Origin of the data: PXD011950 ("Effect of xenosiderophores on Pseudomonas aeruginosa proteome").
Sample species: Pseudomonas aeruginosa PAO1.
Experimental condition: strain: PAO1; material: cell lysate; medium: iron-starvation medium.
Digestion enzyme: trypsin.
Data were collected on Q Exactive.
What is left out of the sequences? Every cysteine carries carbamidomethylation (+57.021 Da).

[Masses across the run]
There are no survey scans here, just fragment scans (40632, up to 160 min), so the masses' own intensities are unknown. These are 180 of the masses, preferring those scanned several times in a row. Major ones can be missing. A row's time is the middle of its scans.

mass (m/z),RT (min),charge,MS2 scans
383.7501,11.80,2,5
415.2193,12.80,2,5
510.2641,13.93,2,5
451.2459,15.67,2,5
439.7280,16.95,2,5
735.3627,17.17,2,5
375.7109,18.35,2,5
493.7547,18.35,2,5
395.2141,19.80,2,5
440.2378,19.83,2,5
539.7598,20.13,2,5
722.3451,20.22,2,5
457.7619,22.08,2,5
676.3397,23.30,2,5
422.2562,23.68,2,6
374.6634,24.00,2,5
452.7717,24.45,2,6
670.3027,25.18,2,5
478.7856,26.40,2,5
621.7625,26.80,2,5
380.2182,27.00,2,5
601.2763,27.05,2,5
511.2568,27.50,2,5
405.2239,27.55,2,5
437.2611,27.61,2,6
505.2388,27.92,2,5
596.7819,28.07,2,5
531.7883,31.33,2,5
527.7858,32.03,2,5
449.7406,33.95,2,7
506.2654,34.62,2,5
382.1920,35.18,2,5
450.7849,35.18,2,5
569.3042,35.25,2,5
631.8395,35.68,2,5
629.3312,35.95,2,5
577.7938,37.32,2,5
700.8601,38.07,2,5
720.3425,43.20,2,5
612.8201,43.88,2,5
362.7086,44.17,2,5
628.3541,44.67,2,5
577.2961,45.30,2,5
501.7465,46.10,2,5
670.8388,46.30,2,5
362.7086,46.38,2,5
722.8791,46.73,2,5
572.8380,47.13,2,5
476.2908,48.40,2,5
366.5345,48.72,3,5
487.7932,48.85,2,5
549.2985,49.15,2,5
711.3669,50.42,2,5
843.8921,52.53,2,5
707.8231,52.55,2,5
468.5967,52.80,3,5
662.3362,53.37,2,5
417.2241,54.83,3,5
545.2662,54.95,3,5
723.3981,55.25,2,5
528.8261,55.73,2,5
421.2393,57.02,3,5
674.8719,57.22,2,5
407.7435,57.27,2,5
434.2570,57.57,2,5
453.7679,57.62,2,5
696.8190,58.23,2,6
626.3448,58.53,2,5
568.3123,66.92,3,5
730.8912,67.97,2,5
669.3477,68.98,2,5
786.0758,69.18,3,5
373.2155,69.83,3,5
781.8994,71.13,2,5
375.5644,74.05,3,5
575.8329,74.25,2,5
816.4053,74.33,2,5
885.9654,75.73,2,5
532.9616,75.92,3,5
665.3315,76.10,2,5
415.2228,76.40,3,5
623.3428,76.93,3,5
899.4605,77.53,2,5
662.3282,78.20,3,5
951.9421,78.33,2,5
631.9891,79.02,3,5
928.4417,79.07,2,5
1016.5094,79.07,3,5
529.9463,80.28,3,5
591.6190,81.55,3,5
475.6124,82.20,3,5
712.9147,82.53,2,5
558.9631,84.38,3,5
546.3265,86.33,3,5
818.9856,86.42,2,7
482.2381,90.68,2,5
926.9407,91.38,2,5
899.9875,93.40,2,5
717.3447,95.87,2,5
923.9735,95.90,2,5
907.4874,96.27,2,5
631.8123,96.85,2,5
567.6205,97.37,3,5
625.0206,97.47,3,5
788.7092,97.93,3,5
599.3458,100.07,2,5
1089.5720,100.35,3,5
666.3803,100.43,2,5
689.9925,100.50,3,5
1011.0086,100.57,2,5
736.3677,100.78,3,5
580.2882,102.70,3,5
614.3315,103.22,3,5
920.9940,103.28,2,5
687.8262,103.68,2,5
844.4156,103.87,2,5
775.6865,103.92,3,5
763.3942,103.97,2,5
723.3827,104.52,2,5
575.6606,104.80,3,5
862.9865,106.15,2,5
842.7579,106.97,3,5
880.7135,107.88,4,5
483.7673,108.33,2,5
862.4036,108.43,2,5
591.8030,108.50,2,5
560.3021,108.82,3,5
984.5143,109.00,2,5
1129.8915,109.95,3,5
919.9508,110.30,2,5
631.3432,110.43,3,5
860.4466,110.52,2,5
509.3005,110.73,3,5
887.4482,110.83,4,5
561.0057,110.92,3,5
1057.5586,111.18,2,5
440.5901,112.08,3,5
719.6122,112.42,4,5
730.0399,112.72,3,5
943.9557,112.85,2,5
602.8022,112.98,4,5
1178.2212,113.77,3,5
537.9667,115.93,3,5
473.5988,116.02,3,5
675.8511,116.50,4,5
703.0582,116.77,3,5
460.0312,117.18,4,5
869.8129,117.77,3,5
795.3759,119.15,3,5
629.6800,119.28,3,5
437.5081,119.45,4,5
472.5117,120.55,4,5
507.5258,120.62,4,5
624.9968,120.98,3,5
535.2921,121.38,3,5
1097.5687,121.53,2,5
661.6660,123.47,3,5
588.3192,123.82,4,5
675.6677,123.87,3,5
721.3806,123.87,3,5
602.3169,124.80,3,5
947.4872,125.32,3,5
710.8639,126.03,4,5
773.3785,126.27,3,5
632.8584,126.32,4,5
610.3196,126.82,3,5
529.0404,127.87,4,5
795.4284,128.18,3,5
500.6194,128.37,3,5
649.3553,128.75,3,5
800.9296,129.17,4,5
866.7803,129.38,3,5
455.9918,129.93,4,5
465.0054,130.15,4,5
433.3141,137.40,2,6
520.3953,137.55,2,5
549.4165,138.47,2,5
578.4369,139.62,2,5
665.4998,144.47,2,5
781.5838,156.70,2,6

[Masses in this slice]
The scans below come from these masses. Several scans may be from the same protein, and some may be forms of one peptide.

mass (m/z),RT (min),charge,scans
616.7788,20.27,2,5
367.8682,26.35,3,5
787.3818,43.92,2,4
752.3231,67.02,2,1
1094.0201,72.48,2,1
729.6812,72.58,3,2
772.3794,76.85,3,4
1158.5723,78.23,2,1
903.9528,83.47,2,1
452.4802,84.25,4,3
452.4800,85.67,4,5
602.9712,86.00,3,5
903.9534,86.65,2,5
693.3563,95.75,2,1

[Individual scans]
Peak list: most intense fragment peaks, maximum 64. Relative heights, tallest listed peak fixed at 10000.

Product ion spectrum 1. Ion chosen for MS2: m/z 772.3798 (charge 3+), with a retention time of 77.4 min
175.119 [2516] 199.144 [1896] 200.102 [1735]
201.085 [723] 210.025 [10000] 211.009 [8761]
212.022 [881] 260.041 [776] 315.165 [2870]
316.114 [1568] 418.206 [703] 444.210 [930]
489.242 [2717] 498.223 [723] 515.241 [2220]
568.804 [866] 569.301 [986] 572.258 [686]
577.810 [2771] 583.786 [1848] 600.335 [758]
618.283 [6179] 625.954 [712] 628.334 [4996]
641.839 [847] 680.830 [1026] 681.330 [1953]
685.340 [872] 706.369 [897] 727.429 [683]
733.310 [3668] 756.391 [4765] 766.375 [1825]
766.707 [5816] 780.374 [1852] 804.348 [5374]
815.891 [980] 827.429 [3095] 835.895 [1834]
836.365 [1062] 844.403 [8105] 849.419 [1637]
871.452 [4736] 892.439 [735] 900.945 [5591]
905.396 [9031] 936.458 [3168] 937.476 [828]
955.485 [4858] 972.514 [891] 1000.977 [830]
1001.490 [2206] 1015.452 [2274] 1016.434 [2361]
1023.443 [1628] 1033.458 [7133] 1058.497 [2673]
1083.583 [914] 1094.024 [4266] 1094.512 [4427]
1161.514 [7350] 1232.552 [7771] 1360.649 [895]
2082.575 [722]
Explained peaks:
- 175.119: y1
- 418.206: y3
- 489.242: y4
- 618.283: y5
- 733.310: y6
- 804.348: y7
- 905.396: y8
- 1033.458: y9
- 1161.514: y10
- 1232.552: y11
- 1360.649: y12
- 680.830: y12^2+
- 780.374: y14^2+
- 815.891: y15^2+
- 844.403: y16^2+
- 900.945: y17^2+
- 936.458: y18^2+
- 1000.977: y19^2+
- 1058.497: y20^2+
- 1094.024: y21^2+
- 315.165: b3
- 444.210: b4
- 515.241: b5
- 628.334: b6
- 685.340: b7
- 756.391: b8
- 827.429: b9
- 955.485: b10
- 1083.583: b11
- 577.810: b12^2+
- 641.839: b13^2+
- 849.419: b17^2+
- 1015.452: y9-H2O
- 1016.434: y9-NH3
- 572.258: y10-H2O^2+
- 835.895: y16-NH3^2+
- 892.439: y17-NH3^2+
- 498.223: b5-NH3
- 937.476: b10-H2O
- 568.804: b12-H2O^2+
- 569.301: b12-NH3^2+
- 600.335: a6
- 766.375: p-H2O^3+
- 766.707: p-NH3^3+
- 200.102: internal AQ
- 201.085: internal EA
- 316.114: internal ADE
Call: KADEALGAAQKAQQTADEANER
Confidence: 99%
Source protein: Major outer membrane lipoprotein (oprI, P11221)

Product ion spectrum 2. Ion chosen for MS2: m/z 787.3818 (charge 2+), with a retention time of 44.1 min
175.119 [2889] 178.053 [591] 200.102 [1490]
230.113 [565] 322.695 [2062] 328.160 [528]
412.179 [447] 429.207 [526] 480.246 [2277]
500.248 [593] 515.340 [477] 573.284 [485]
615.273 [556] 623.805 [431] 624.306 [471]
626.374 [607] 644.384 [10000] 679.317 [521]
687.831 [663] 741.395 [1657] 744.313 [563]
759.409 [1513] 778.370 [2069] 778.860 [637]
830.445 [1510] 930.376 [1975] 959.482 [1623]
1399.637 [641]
Explained peaks:
- 175.119: y1
- 515.340: y4
- 644.384: y5
- 759.409: y6
- 830.445: y7
- 959.482: y8
- 480.246: y8^2+
- 573.284: y10^2+
- 623.805: y11^2+
- 687.831: y12^2+
- 200.102: b2
- 328.160: b3
- 429.207: b4
- 500.248: b5
- 615.273: b6
- 744.313: b7
- 930.376: b9
- 1399.637: b13
- 626.374: y5-H2O
- 741.395: y6-H2O
- 679.317: y12-NH3^2+
- 412.179: b4-NH3
- 778.370: p-H2O^2+
- 778.860: p-NH3^2+
- 230.113: internal QT
- 624.306: y11^2+ iso1
Call: AQQTADEAN(deam)ERALR
Confidence: 99%
Source protein: Major outer membrane lipoprotein (oprI, P11221)

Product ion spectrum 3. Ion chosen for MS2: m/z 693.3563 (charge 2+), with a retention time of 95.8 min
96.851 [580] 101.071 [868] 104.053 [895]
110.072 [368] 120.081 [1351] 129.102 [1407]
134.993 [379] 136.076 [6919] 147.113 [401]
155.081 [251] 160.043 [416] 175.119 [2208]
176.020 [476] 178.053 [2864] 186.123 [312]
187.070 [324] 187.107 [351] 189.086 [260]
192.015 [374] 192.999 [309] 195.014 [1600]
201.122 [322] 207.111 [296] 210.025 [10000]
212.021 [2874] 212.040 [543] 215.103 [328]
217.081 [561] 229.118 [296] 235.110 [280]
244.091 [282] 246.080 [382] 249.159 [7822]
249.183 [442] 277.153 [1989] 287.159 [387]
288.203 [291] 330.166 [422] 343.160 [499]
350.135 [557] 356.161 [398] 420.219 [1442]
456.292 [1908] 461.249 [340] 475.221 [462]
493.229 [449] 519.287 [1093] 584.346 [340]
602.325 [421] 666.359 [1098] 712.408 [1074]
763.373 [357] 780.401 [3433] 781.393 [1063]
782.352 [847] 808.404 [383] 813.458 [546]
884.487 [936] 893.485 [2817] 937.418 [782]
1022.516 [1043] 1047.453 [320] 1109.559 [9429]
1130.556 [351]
Explained peaks:
- 175.119: y1
- 420.219: y4
- 519.287: y5
- 666.359: y6
- 780.401: y7
- 893.485: y8
- 1022.516: y9
- 1109.559: y10
- 277.153: b2
- 493.229: b4
- 763.373: y7-NH3
- 475.221: b4-H2O
- 249.159: a2
- 187.107: internal VS
- 189.086: internal SE-CO
- 201.122: internal IS
- 217.081: internal SE
- 330.166: internal ISE
- 120.081: imm. F
- 136.076: imm. Y
Call: YISEINFVSSAR
Confidence: 99%
Source protein: HotDog ACOT-type domain-containing protein (PA0449, Q9I669)

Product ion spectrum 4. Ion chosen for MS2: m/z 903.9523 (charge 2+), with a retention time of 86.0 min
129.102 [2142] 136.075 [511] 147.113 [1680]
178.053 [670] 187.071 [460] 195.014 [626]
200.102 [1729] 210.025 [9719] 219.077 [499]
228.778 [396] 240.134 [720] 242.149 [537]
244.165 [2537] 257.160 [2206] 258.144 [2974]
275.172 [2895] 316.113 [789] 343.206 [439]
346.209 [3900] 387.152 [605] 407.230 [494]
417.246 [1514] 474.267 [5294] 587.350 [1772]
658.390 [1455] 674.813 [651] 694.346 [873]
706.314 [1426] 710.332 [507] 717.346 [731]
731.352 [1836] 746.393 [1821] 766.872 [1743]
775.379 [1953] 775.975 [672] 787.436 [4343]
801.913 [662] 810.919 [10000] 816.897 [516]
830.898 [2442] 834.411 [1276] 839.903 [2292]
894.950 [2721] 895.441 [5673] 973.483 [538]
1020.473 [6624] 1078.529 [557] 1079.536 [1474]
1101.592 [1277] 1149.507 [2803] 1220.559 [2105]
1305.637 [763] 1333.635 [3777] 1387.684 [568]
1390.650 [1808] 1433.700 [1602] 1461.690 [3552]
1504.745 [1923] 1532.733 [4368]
Explained peaks:
- 147.113: y1
- 275.172: y2
- 346.209: y3
- 417.246: y4
- 474.267: y5
- 587.350: y6
- 658.390: y7
- 787.436: y8
- 973.483: y10
- 1101.592: y11
- 746.393: y14^2+
- 810.919: y15^2+
- 187.071: b2
- 316.113: b3
- 387.152: b4
- 706.314: b6
- 834.411: b7
- 1020.473: b9
- 1149.507: b10
- 1220.559: b11
- 1333.635: b12
- 1390.650: b13
- 1461.690: b14
- 731.352: b14^2+
- 1532.733: b15
- 766.872: b15^2+
- 830.898: b16^2+
- 129.102: y1-H2O
- 257.160: y2-H2O
- 258.144: y2-NH3
- 801.913: y15-H2O^2+
- 1305.637: a12
- 1433.700: a14
- 1504.745: a15
- 894.950: p-H2O^2+
- 895.441: p-NH3^2+
- 200.102: internal AQ
- 242.149: internal ALG
- 136.075: imm. Y
Call: ADEAYRKADEALGAAQK
Confidence: 99%
Source protein: Major outer membrane lipoprotein (oprI, P11221)

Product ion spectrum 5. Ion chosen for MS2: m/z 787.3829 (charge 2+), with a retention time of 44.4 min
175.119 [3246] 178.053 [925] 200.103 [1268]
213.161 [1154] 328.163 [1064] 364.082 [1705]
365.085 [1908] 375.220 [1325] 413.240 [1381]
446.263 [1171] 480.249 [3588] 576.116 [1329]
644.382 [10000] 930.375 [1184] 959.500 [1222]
Explained peaks:
- 175.119: y1
- 644.382: y5
- 959.500: y8
- 480.249: y8^2+
- 200.103: b2
- 328.163: b3
- 930.375: b9
Call: AQQTADEAN(deam)ERALR
Confidence: 40%
Source protein: Major outer membrane lipoprotein (oprI, P11221), if the peptide is right

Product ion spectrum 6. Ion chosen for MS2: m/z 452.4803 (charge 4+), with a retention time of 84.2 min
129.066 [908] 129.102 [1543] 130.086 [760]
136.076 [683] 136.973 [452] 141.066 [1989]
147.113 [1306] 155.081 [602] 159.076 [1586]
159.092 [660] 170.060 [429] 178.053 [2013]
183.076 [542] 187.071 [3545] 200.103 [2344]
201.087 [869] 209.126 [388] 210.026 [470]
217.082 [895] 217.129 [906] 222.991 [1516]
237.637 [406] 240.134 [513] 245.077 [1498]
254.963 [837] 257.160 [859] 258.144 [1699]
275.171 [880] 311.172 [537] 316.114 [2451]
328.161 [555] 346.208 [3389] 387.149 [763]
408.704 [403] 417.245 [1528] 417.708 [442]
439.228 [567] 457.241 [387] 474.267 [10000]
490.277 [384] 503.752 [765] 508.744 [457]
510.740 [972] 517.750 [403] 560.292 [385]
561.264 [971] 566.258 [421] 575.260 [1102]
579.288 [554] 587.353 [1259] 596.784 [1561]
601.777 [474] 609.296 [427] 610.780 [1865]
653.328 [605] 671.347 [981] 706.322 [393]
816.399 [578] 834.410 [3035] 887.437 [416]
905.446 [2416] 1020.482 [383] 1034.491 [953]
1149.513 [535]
The same neutral mass as scan 4, in a different charge state, but 2 min earlier. The peaks in common include that scan's b9, b10, y1, y2, y3, y4, y5 and y6.
Explained peaks:
- 147.113: y1
- 275.171: y2
- 346.208: y3
- 417.245: y4
- 209.126: y4^2+
- 474.267: y5
- 237.637: y5^2+
- 587.353: y6
- 579.288: y16^3+
- 187.071: b2
- 316.114: b3
- 387.149: b4
- 834.410: b7
- 417.708: b7^2+
- 905.446: b8
- 1020.482: b9
- 510.740: b9^2+
- 1149.513: b10
- 575.260: b10^2+
- 610.780: b11^2+
- 129.102: y1-H2O
- 130.086: y1-NH3
- 257.160: y2-H2O
- 258.144: y2-NH3
- 457.241: y5-NH3
- 816.399: b7-H2O
- 408.704: b7-H2O^2+
- 887.437: b8-H2O
- 566.258: b10-H2O^2+
- 601.777: b11-H2O^2+
- 159.076: a2
- 129.066: internal GA
- 183.076: internal EA-H2O
- 200.103: internal AQ
- 201.087: internal EA
- 217.082: internal DE-CO
- 245.077: internal DE
- 328.161: internal GAAQ
- 136.076: imm. Y
Call: ADEAYRKADEALGAAQK
Confidence: 99%
Source protein: Major outer membrane lipoprotein (oprI, P11221)

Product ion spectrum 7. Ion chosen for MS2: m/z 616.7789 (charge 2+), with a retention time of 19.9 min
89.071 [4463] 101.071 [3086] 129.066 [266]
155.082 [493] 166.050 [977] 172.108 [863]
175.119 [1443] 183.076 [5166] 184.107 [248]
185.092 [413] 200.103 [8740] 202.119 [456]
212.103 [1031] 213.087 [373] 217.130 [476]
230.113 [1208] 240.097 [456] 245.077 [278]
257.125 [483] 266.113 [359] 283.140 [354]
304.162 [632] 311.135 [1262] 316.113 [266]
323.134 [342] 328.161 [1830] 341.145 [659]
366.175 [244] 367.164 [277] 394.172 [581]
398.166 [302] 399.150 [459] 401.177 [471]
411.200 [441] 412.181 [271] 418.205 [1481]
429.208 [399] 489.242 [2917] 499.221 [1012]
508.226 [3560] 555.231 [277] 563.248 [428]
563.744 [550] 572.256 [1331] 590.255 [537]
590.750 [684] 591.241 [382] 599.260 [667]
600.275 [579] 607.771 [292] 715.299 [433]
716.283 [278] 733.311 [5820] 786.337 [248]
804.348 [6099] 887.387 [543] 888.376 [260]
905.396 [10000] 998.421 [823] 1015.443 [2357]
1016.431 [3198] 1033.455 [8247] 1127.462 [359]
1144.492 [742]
Relative to scan 1, the neutral mass is about 1082.57 Da lighter. Recurring here: that scan's y1, y3, y4, y6, y7, y8 and y9.
Explained peaks:
- 175.119: y1
- 304.162: y2
- 418.205: y3
- 489.242: y4
- 733.311: y6
- 804.348: y7
- 905.396: y8
- 1033.455: y9
- 200.103: b2
- 328.161: b3
- 429.208: b4
- 401.177: y3-NH3
- 600.275: y5-H2O
- 715.299: y6-H2O
- 716.283: y6-NH3
- 786.337: y7-H2O
- 887.387: y8-H2O
- 888.376: y8-NH3
- 1015.443: y9-H2O
- 1016.431: y9-NH3
- 508.226: y9-H2O^2+
- 1144.492: y10-NH3
- 572.256: y10-H2O^2+
- 183.076: b2-NH3
- 311.135: b3-NH3
- 411.200: b4-H2O
- 412.181: b4-NH3
- 172.108: a2
- 607.771: p-H2O^2+
- 202.119: internal QT-CO
- 212.103: internal QT-H2O
- 230.113: internal QT
- 245.077: internal DE
- 257.125: internal QQ
- 316.113: internal ADE
- 101.071: imm. Q
Call: AQQTADEANER
Confidence: 99%
Source protein: Major outer membrane lipoprotein (oprI, P11221)

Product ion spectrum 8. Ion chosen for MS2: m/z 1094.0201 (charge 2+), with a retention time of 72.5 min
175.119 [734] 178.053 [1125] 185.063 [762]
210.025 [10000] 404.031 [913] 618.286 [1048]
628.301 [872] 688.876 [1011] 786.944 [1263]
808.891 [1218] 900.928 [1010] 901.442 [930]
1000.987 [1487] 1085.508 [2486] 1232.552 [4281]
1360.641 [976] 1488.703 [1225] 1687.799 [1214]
Relative to scan 1, this peptide measures about 128.09 Da lighter. The peaks in common include that scan's y1, y5, y11, y12 and y19^2+. Moved by the same mass: that scan's b8 to 628.301 (b7 here).
Explained peaks:
- 175.119: y1
- 618.286: y5
- 1232.552: y11
- 1360.641: y12
- 1488.703: y13
- 1687.799: y16
- 1000.987: y19^2+
- 628.301: b7
- 1085.508: p-NH3^2+
Call: ADEALGAAQKAQQTADEANER
Confidence: 90%
Source protein: Major outer membrane lipoprotein (oprI, P11221)

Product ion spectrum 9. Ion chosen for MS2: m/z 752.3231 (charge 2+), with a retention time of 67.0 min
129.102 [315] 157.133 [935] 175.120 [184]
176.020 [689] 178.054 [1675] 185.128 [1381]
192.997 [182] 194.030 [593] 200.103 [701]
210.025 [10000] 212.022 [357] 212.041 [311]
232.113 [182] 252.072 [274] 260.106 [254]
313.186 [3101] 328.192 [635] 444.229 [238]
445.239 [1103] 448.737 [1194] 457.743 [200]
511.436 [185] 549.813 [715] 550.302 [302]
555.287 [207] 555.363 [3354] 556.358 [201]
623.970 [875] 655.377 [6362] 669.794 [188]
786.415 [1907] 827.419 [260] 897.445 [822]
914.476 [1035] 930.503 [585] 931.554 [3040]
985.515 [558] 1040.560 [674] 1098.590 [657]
Explained peaks: none
Call: none found

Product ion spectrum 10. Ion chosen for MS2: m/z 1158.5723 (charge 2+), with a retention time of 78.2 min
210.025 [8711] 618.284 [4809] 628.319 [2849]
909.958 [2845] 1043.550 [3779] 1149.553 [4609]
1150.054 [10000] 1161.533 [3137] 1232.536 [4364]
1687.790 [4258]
Explained peaks:
- 618.284: y5
- 1161.533: y10
- 1232.536: y11
- 1687.790: y16
- 628.319: b6
- 1149.553: p-NH3^2+
- 1150.054: p-NH3^2+ iso1
Call: KADEALGAAQKAQQTADEANER at M+1
Confidence: 60%
Source protein: Major outer membrane lipoprotein (oprI, P11221), if the peptide is right

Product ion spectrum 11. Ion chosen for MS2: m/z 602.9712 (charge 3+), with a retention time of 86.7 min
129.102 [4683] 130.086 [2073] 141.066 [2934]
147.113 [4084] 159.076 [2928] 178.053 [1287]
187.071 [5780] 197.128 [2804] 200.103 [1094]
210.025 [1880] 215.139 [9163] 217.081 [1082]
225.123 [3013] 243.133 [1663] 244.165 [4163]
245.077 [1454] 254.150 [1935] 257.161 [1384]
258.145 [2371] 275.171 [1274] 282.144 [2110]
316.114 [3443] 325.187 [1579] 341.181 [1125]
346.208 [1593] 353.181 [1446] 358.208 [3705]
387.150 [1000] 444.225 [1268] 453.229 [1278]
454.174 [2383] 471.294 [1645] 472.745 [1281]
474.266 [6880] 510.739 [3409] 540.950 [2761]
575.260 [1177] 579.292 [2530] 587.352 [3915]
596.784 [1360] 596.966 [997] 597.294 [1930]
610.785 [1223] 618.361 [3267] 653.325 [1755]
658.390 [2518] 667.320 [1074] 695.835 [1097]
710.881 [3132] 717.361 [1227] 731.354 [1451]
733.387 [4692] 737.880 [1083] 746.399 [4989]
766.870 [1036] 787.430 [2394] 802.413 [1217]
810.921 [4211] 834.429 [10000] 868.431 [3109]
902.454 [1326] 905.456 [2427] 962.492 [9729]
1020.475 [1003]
Same neutral mass as scan 6, in a different charge state, but 2 min later. Shared peaks include that scan's b10^2+, b11^2+, y1, y2, y3, y5, y6 and y16^3+.
Explained peaks:
- 147.113: y1
- 275.171: y2
- 346.208: y3
- 474.266: y5
- 587.352: y6
- 658.390: y7
- 787.430: y8
- 902.454: y9
- 710.881: y13^2+
- 746.399: y14^2+
- 810.921: y15^2+
- 540.950: y15^3+
- 868.431: y16^2+
- 579.292: y16^3+
- 187.071: b2
- 316.114: b3
- 387.150: b4
- 905.456: b8
- 453.229: b8^2+
- 1020.475: b9
- 510.739: b9^2+
- 575.260: b10^2+
- 610.785: b11^2+
- 667.320: b12^2+
- 695.835: b13^2+
- 731.354: b14^2+
- 766.870: b15^2+
- 129.102: y1-H2O
- 130.086: y1-NH3
- 257.161: y2-H2O
- 258.145: y2-NH3
- 737.880: y14-NH3^2+
- 802.413: y15-NH3^2+
- 444.225: b8-H2O^2+
- 159.076: a2
- 596.966: p-H2O^3+
- 597.294: p-NH3^3+
- 200.103: internal AQ
- 217.081: internal DE-CO
- 245.077: internal DE
Call: ADEAYRKADEALGAAQK
Confidence: 99%
Source protein: Major outer membrane lipoprotein (oprI, P11221)

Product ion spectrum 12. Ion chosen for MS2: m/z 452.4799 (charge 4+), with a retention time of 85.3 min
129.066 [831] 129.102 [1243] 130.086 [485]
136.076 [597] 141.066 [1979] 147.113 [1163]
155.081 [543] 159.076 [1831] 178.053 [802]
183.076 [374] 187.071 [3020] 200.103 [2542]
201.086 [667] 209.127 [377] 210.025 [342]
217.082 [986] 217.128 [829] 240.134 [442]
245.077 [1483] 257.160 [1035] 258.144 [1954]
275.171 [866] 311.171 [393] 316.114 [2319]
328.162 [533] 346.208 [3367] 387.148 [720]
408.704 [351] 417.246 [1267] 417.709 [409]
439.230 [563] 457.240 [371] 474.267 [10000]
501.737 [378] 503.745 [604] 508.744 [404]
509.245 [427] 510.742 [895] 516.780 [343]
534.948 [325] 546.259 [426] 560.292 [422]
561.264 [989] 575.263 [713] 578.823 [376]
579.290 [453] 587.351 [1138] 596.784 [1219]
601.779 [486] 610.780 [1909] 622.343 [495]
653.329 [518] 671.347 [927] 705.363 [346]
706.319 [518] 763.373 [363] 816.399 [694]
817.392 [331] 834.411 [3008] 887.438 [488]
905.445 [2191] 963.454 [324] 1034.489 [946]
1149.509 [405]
Same neutral mass as scan 4, in a different charge state. Shared peaks include scan 4's b7, b10, y1, y2, y3, y4, y5 and y6.
Explained peaks:
- 147.113: y1
- 275.171: y2
- 346.208: y3
- 417.246: y4
- 209.127: y4^2+
- 474.267: y5
- 587.351: y6
- 579.290: y16^3+
- 187.071: b2
- 316.114: b3
- 387.148: b4
- 706.319: b6
- 834.411: b7
- 417.709: b7^2+
- 905.445: b8
- 510.742: b9^2+
- 1149.509: b10
- 575.263: b10^2+
- 610.780: b11^2+
- 129.102: y1-H2O
- 130.086: y1-NH3
- 257.160: y2-H2O
- 258.144: y2-NH3
- 457.240: y5-NH3
- 816.399: b7-H2O
- 408.704: b7-H2O^2+
- 887.438: b8-H2O
- 501.737: b9-H2O^2+
- 601.779: b11-H2O^2+
- 159.076: a2
- 129.066: internal GA
- 183.076: internal EA-H2O
- 200.103: internal AQ
- 201.086: internal EA
- 217.082: internal DE-CO
- 245.077: internal DE
- 328.162: internal GAAQ
- 136.076: imm. Y
Call: ADEAYRKADEALGAAQK
Confidence: 99%
Source protein: Major outer membrane lipoprotein (oprI, P11221)

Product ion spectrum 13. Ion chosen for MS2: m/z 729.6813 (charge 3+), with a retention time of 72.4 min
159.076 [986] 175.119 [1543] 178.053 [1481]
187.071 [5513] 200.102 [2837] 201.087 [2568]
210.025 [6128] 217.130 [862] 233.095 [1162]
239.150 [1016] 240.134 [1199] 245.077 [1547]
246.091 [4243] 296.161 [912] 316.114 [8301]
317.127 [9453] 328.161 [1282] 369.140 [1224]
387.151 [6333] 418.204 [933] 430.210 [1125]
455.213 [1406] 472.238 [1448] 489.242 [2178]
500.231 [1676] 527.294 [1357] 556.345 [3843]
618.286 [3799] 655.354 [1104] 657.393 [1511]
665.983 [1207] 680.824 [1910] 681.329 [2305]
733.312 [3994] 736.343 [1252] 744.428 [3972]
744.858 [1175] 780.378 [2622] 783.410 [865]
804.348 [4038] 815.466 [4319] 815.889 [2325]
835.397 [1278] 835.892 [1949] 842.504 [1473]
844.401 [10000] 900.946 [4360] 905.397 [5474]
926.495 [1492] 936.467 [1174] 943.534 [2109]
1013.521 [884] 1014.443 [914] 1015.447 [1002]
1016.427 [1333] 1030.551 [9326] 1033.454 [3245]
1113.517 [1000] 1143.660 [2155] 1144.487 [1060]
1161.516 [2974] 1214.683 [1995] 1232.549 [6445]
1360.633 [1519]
The same neutral mass as scan 8, at another charge and at about the same time. The peaks in common include that scan's y1, y5, y11 and y12.
Explained peaks:
- 175.119: y1
- 418.204: y3
- 489.242: y4
- 618.286: y5
- 733.312: y6
- 804.348: y7
- 905.397: y8
- 1033.454: y9
- 1161.516: y10
- 1232.549: y11
- 1360.633: y12
- 680.824: y12^2+
- 744.858: y13^2+
- 780.378: y14^2+
- 815.889: y15^2+
- 844.401: y16^2+
- 900.946: y17^2+
- 936.467: y18^2+
- 187.071: b2
- 316.114: b3
- 387.151: b4
- 500.231: b5
- 1015.447: y9-H2O
- 1016.427: y9-NH3
- 1144.487: y10-NH3
- 736.343: y13-NH3^2+
- 835.397: y16-H2O^2+
- 835.892: y16-NH3^2+
- 369.140: b4-H2O
- 159.076: a2
- 472.238: a5
- 200.102: internal AQ
- 201.087: internal EA
- 245.077: internal DE
- 328.161: internal AQQ
- 681.329: y12^2+ iso1
Call: ADEALGAAQKAQQTADEANER
Confidence: 99%
Source protein: Major outer membrane lipoprotein (oprI, P11221)
Probably co-isolated: MNALSQASTPLAQK, 2+, precursor 730.38. Ions: b2 246.091, b3 317.127, b4 430.210, y5 556.345, y6 657.393, y7 744.428, y8 815.466, y10 1030.551

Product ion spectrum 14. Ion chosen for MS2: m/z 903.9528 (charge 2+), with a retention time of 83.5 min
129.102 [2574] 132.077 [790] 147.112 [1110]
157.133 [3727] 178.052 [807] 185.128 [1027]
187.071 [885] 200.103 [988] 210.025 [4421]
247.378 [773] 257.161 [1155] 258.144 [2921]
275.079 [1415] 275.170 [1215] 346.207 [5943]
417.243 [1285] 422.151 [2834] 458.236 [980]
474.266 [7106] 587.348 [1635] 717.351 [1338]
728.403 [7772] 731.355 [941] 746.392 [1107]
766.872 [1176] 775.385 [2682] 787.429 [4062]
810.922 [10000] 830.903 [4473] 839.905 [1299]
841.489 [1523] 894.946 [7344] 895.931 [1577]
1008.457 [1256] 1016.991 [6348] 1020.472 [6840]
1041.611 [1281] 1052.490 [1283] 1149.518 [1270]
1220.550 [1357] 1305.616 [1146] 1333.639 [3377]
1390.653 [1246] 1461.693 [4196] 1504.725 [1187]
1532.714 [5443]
The same neutral mass as scan 12, at another charge, but 2 min earlier. The peaks in common include that scan's b2, b10, y1, y2, y3, y4, y5 and y6.
Explained peaks:
- 147.112: y1
- 275.170: y2
- 346.207: y3
- 417.243: y4
- 474.266: y5
- 587.348: y6
- 787.429: y8
- 746.392: y14^2+
- 810.922: y15^2+
- 187.071: b2
- 1020.472: b9
- 1149.518: b10
- 1220.550: b11
- 1333.639: b12
- 1390.653: b13
- 1461.693: b14
- 731.355: b14^2+
- 1532.714: b15
- 766.872: b15^2+
- 830.903: b16^2+
- 129.102: y1-H2O
- 257.161: y2-H2O
- 258.144: y2-NH3
- 1504.725: a15
- 894.946: p-H2O^2+
- 157.133: internal AL-CO
- 185.128: internal AL
- 200.103: internal AQ
Call: ADEAYRKADEALGAAQK
Confidence: 99%
Source protein: Major outer membrane lipoprotein (oprI, P11221)

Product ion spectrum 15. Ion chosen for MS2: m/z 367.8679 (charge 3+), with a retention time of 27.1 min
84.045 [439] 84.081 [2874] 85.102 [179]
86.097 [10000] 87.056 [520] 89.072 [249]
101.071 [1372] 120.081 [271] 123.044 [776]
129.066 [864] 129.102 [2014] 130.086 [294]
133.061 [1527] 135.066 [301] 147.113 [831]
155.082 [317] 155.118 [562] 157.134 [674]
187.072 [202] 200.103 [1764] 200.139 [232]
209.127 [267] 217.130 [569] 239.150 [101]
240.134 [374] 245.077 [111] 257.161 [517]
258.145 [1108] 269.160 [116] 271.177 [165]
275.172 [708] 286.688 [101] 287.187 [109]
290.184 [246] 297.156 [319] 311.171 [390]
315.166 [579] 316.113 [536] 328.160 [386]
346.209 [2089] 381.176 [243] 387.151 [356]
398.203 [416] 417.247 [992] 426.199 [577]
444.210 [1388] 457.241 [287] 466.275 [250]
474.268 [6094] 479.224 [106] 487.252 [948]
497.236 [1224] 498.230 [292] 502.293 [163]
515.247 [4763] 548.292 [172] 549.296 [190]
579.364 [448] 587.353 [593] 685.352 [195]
Against scan 4, the neutral mass is about 705.31 Da lighter. Recurring here: that scan's y1, y2, y3, y4, y5 and y6. Shifted by that mass: that scan's b9 to 315.166 (b3 here), b10 to 444.210 (b4 here), b11 to 515.247 (b5 here), b13 to 685.352 (b7 here).
Explained peaks:
- 147.113: y1
- 275.172: y2
- 346.209: y3
- 417.247: y4
- 209.127: y4^2+
- 474.268: y5
- 587.353: y6
- 487.252: y10^2+
- 200.139: b2
- 315.166: b3
- 444.210: b4
- 515.247: b5
- 685.352: b7
- 129.102: y1-H2O
- 130.086: y1-NH3
- 257.161: y2-H2O
- 258.145: y2-NH3
- 457.241: y5-NH3
- 297.156: b3-H2O
- 426.199: b4-H2O
- 497.236: b5-H2O
- 129.066: internal GA
- 187.072: internal AD
- 200.103: internal AQ
- 245.077: internal DE
- 316.113: internal ADE
- 328.160: internal GAAQ
- 387.151: internal ADEA
- 84.045: imm. E-H2O
- 84.081: imm. K-NH3
- 86.097: imm. L/I
- 101.071: imm. Q
Call: KADEALGAAQK
Confidence: 99%
Source protein: Major outer membrane lipoprotein (oprI, P11221)

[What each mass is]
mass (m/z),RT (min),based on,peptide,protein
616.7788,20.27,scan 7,AQQTADEANER,oprI
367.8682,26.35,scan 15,KADEALGAAQK,oprI
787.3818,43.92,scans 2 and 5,AQQTADEAN(deam)ERALR,oprI
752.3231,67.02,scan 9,no label,-
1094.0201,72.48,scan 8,ADEALGAAQKAQQTADEANER,oprI
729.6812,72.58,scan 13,ADEALGAAQKAQQTADEANER,oprI
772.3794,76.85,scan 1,KADEALGAAQKAQQTADEANER,oprI
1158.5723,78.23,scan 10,KADEALGAAQKAQQTADEANER at M+1 (uncertain),"oprI, if the peptide is right"
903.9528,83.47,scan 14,ADEAYRKADEALGAAQK,oprI
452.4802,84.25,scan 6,ADEAYRKADEALGAAQK,oprI
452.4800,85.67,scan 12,ADEAYRKADEALGAAQK,oprI
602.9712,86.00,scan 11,ADEAYRKADEALGAAQK,oprI
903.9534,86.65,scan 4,ADEAYRKADEALGAAQK,oprI
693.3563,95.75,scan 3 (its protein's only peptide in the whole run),YISEINFVSSAR,HotDog ACOT-type domain-containing protein (Q9I669) (rests on one peptide)

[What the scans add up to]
- Scans 1, 2, 4, 6, 7, 8, 11, 12, 13, 14 and 15: 6 peptides of Major outer membrane lipoprotein (oprI, P11221). These scans cover residues 45-75 of its 83 residues. Scans 5 and 10 may belong here too.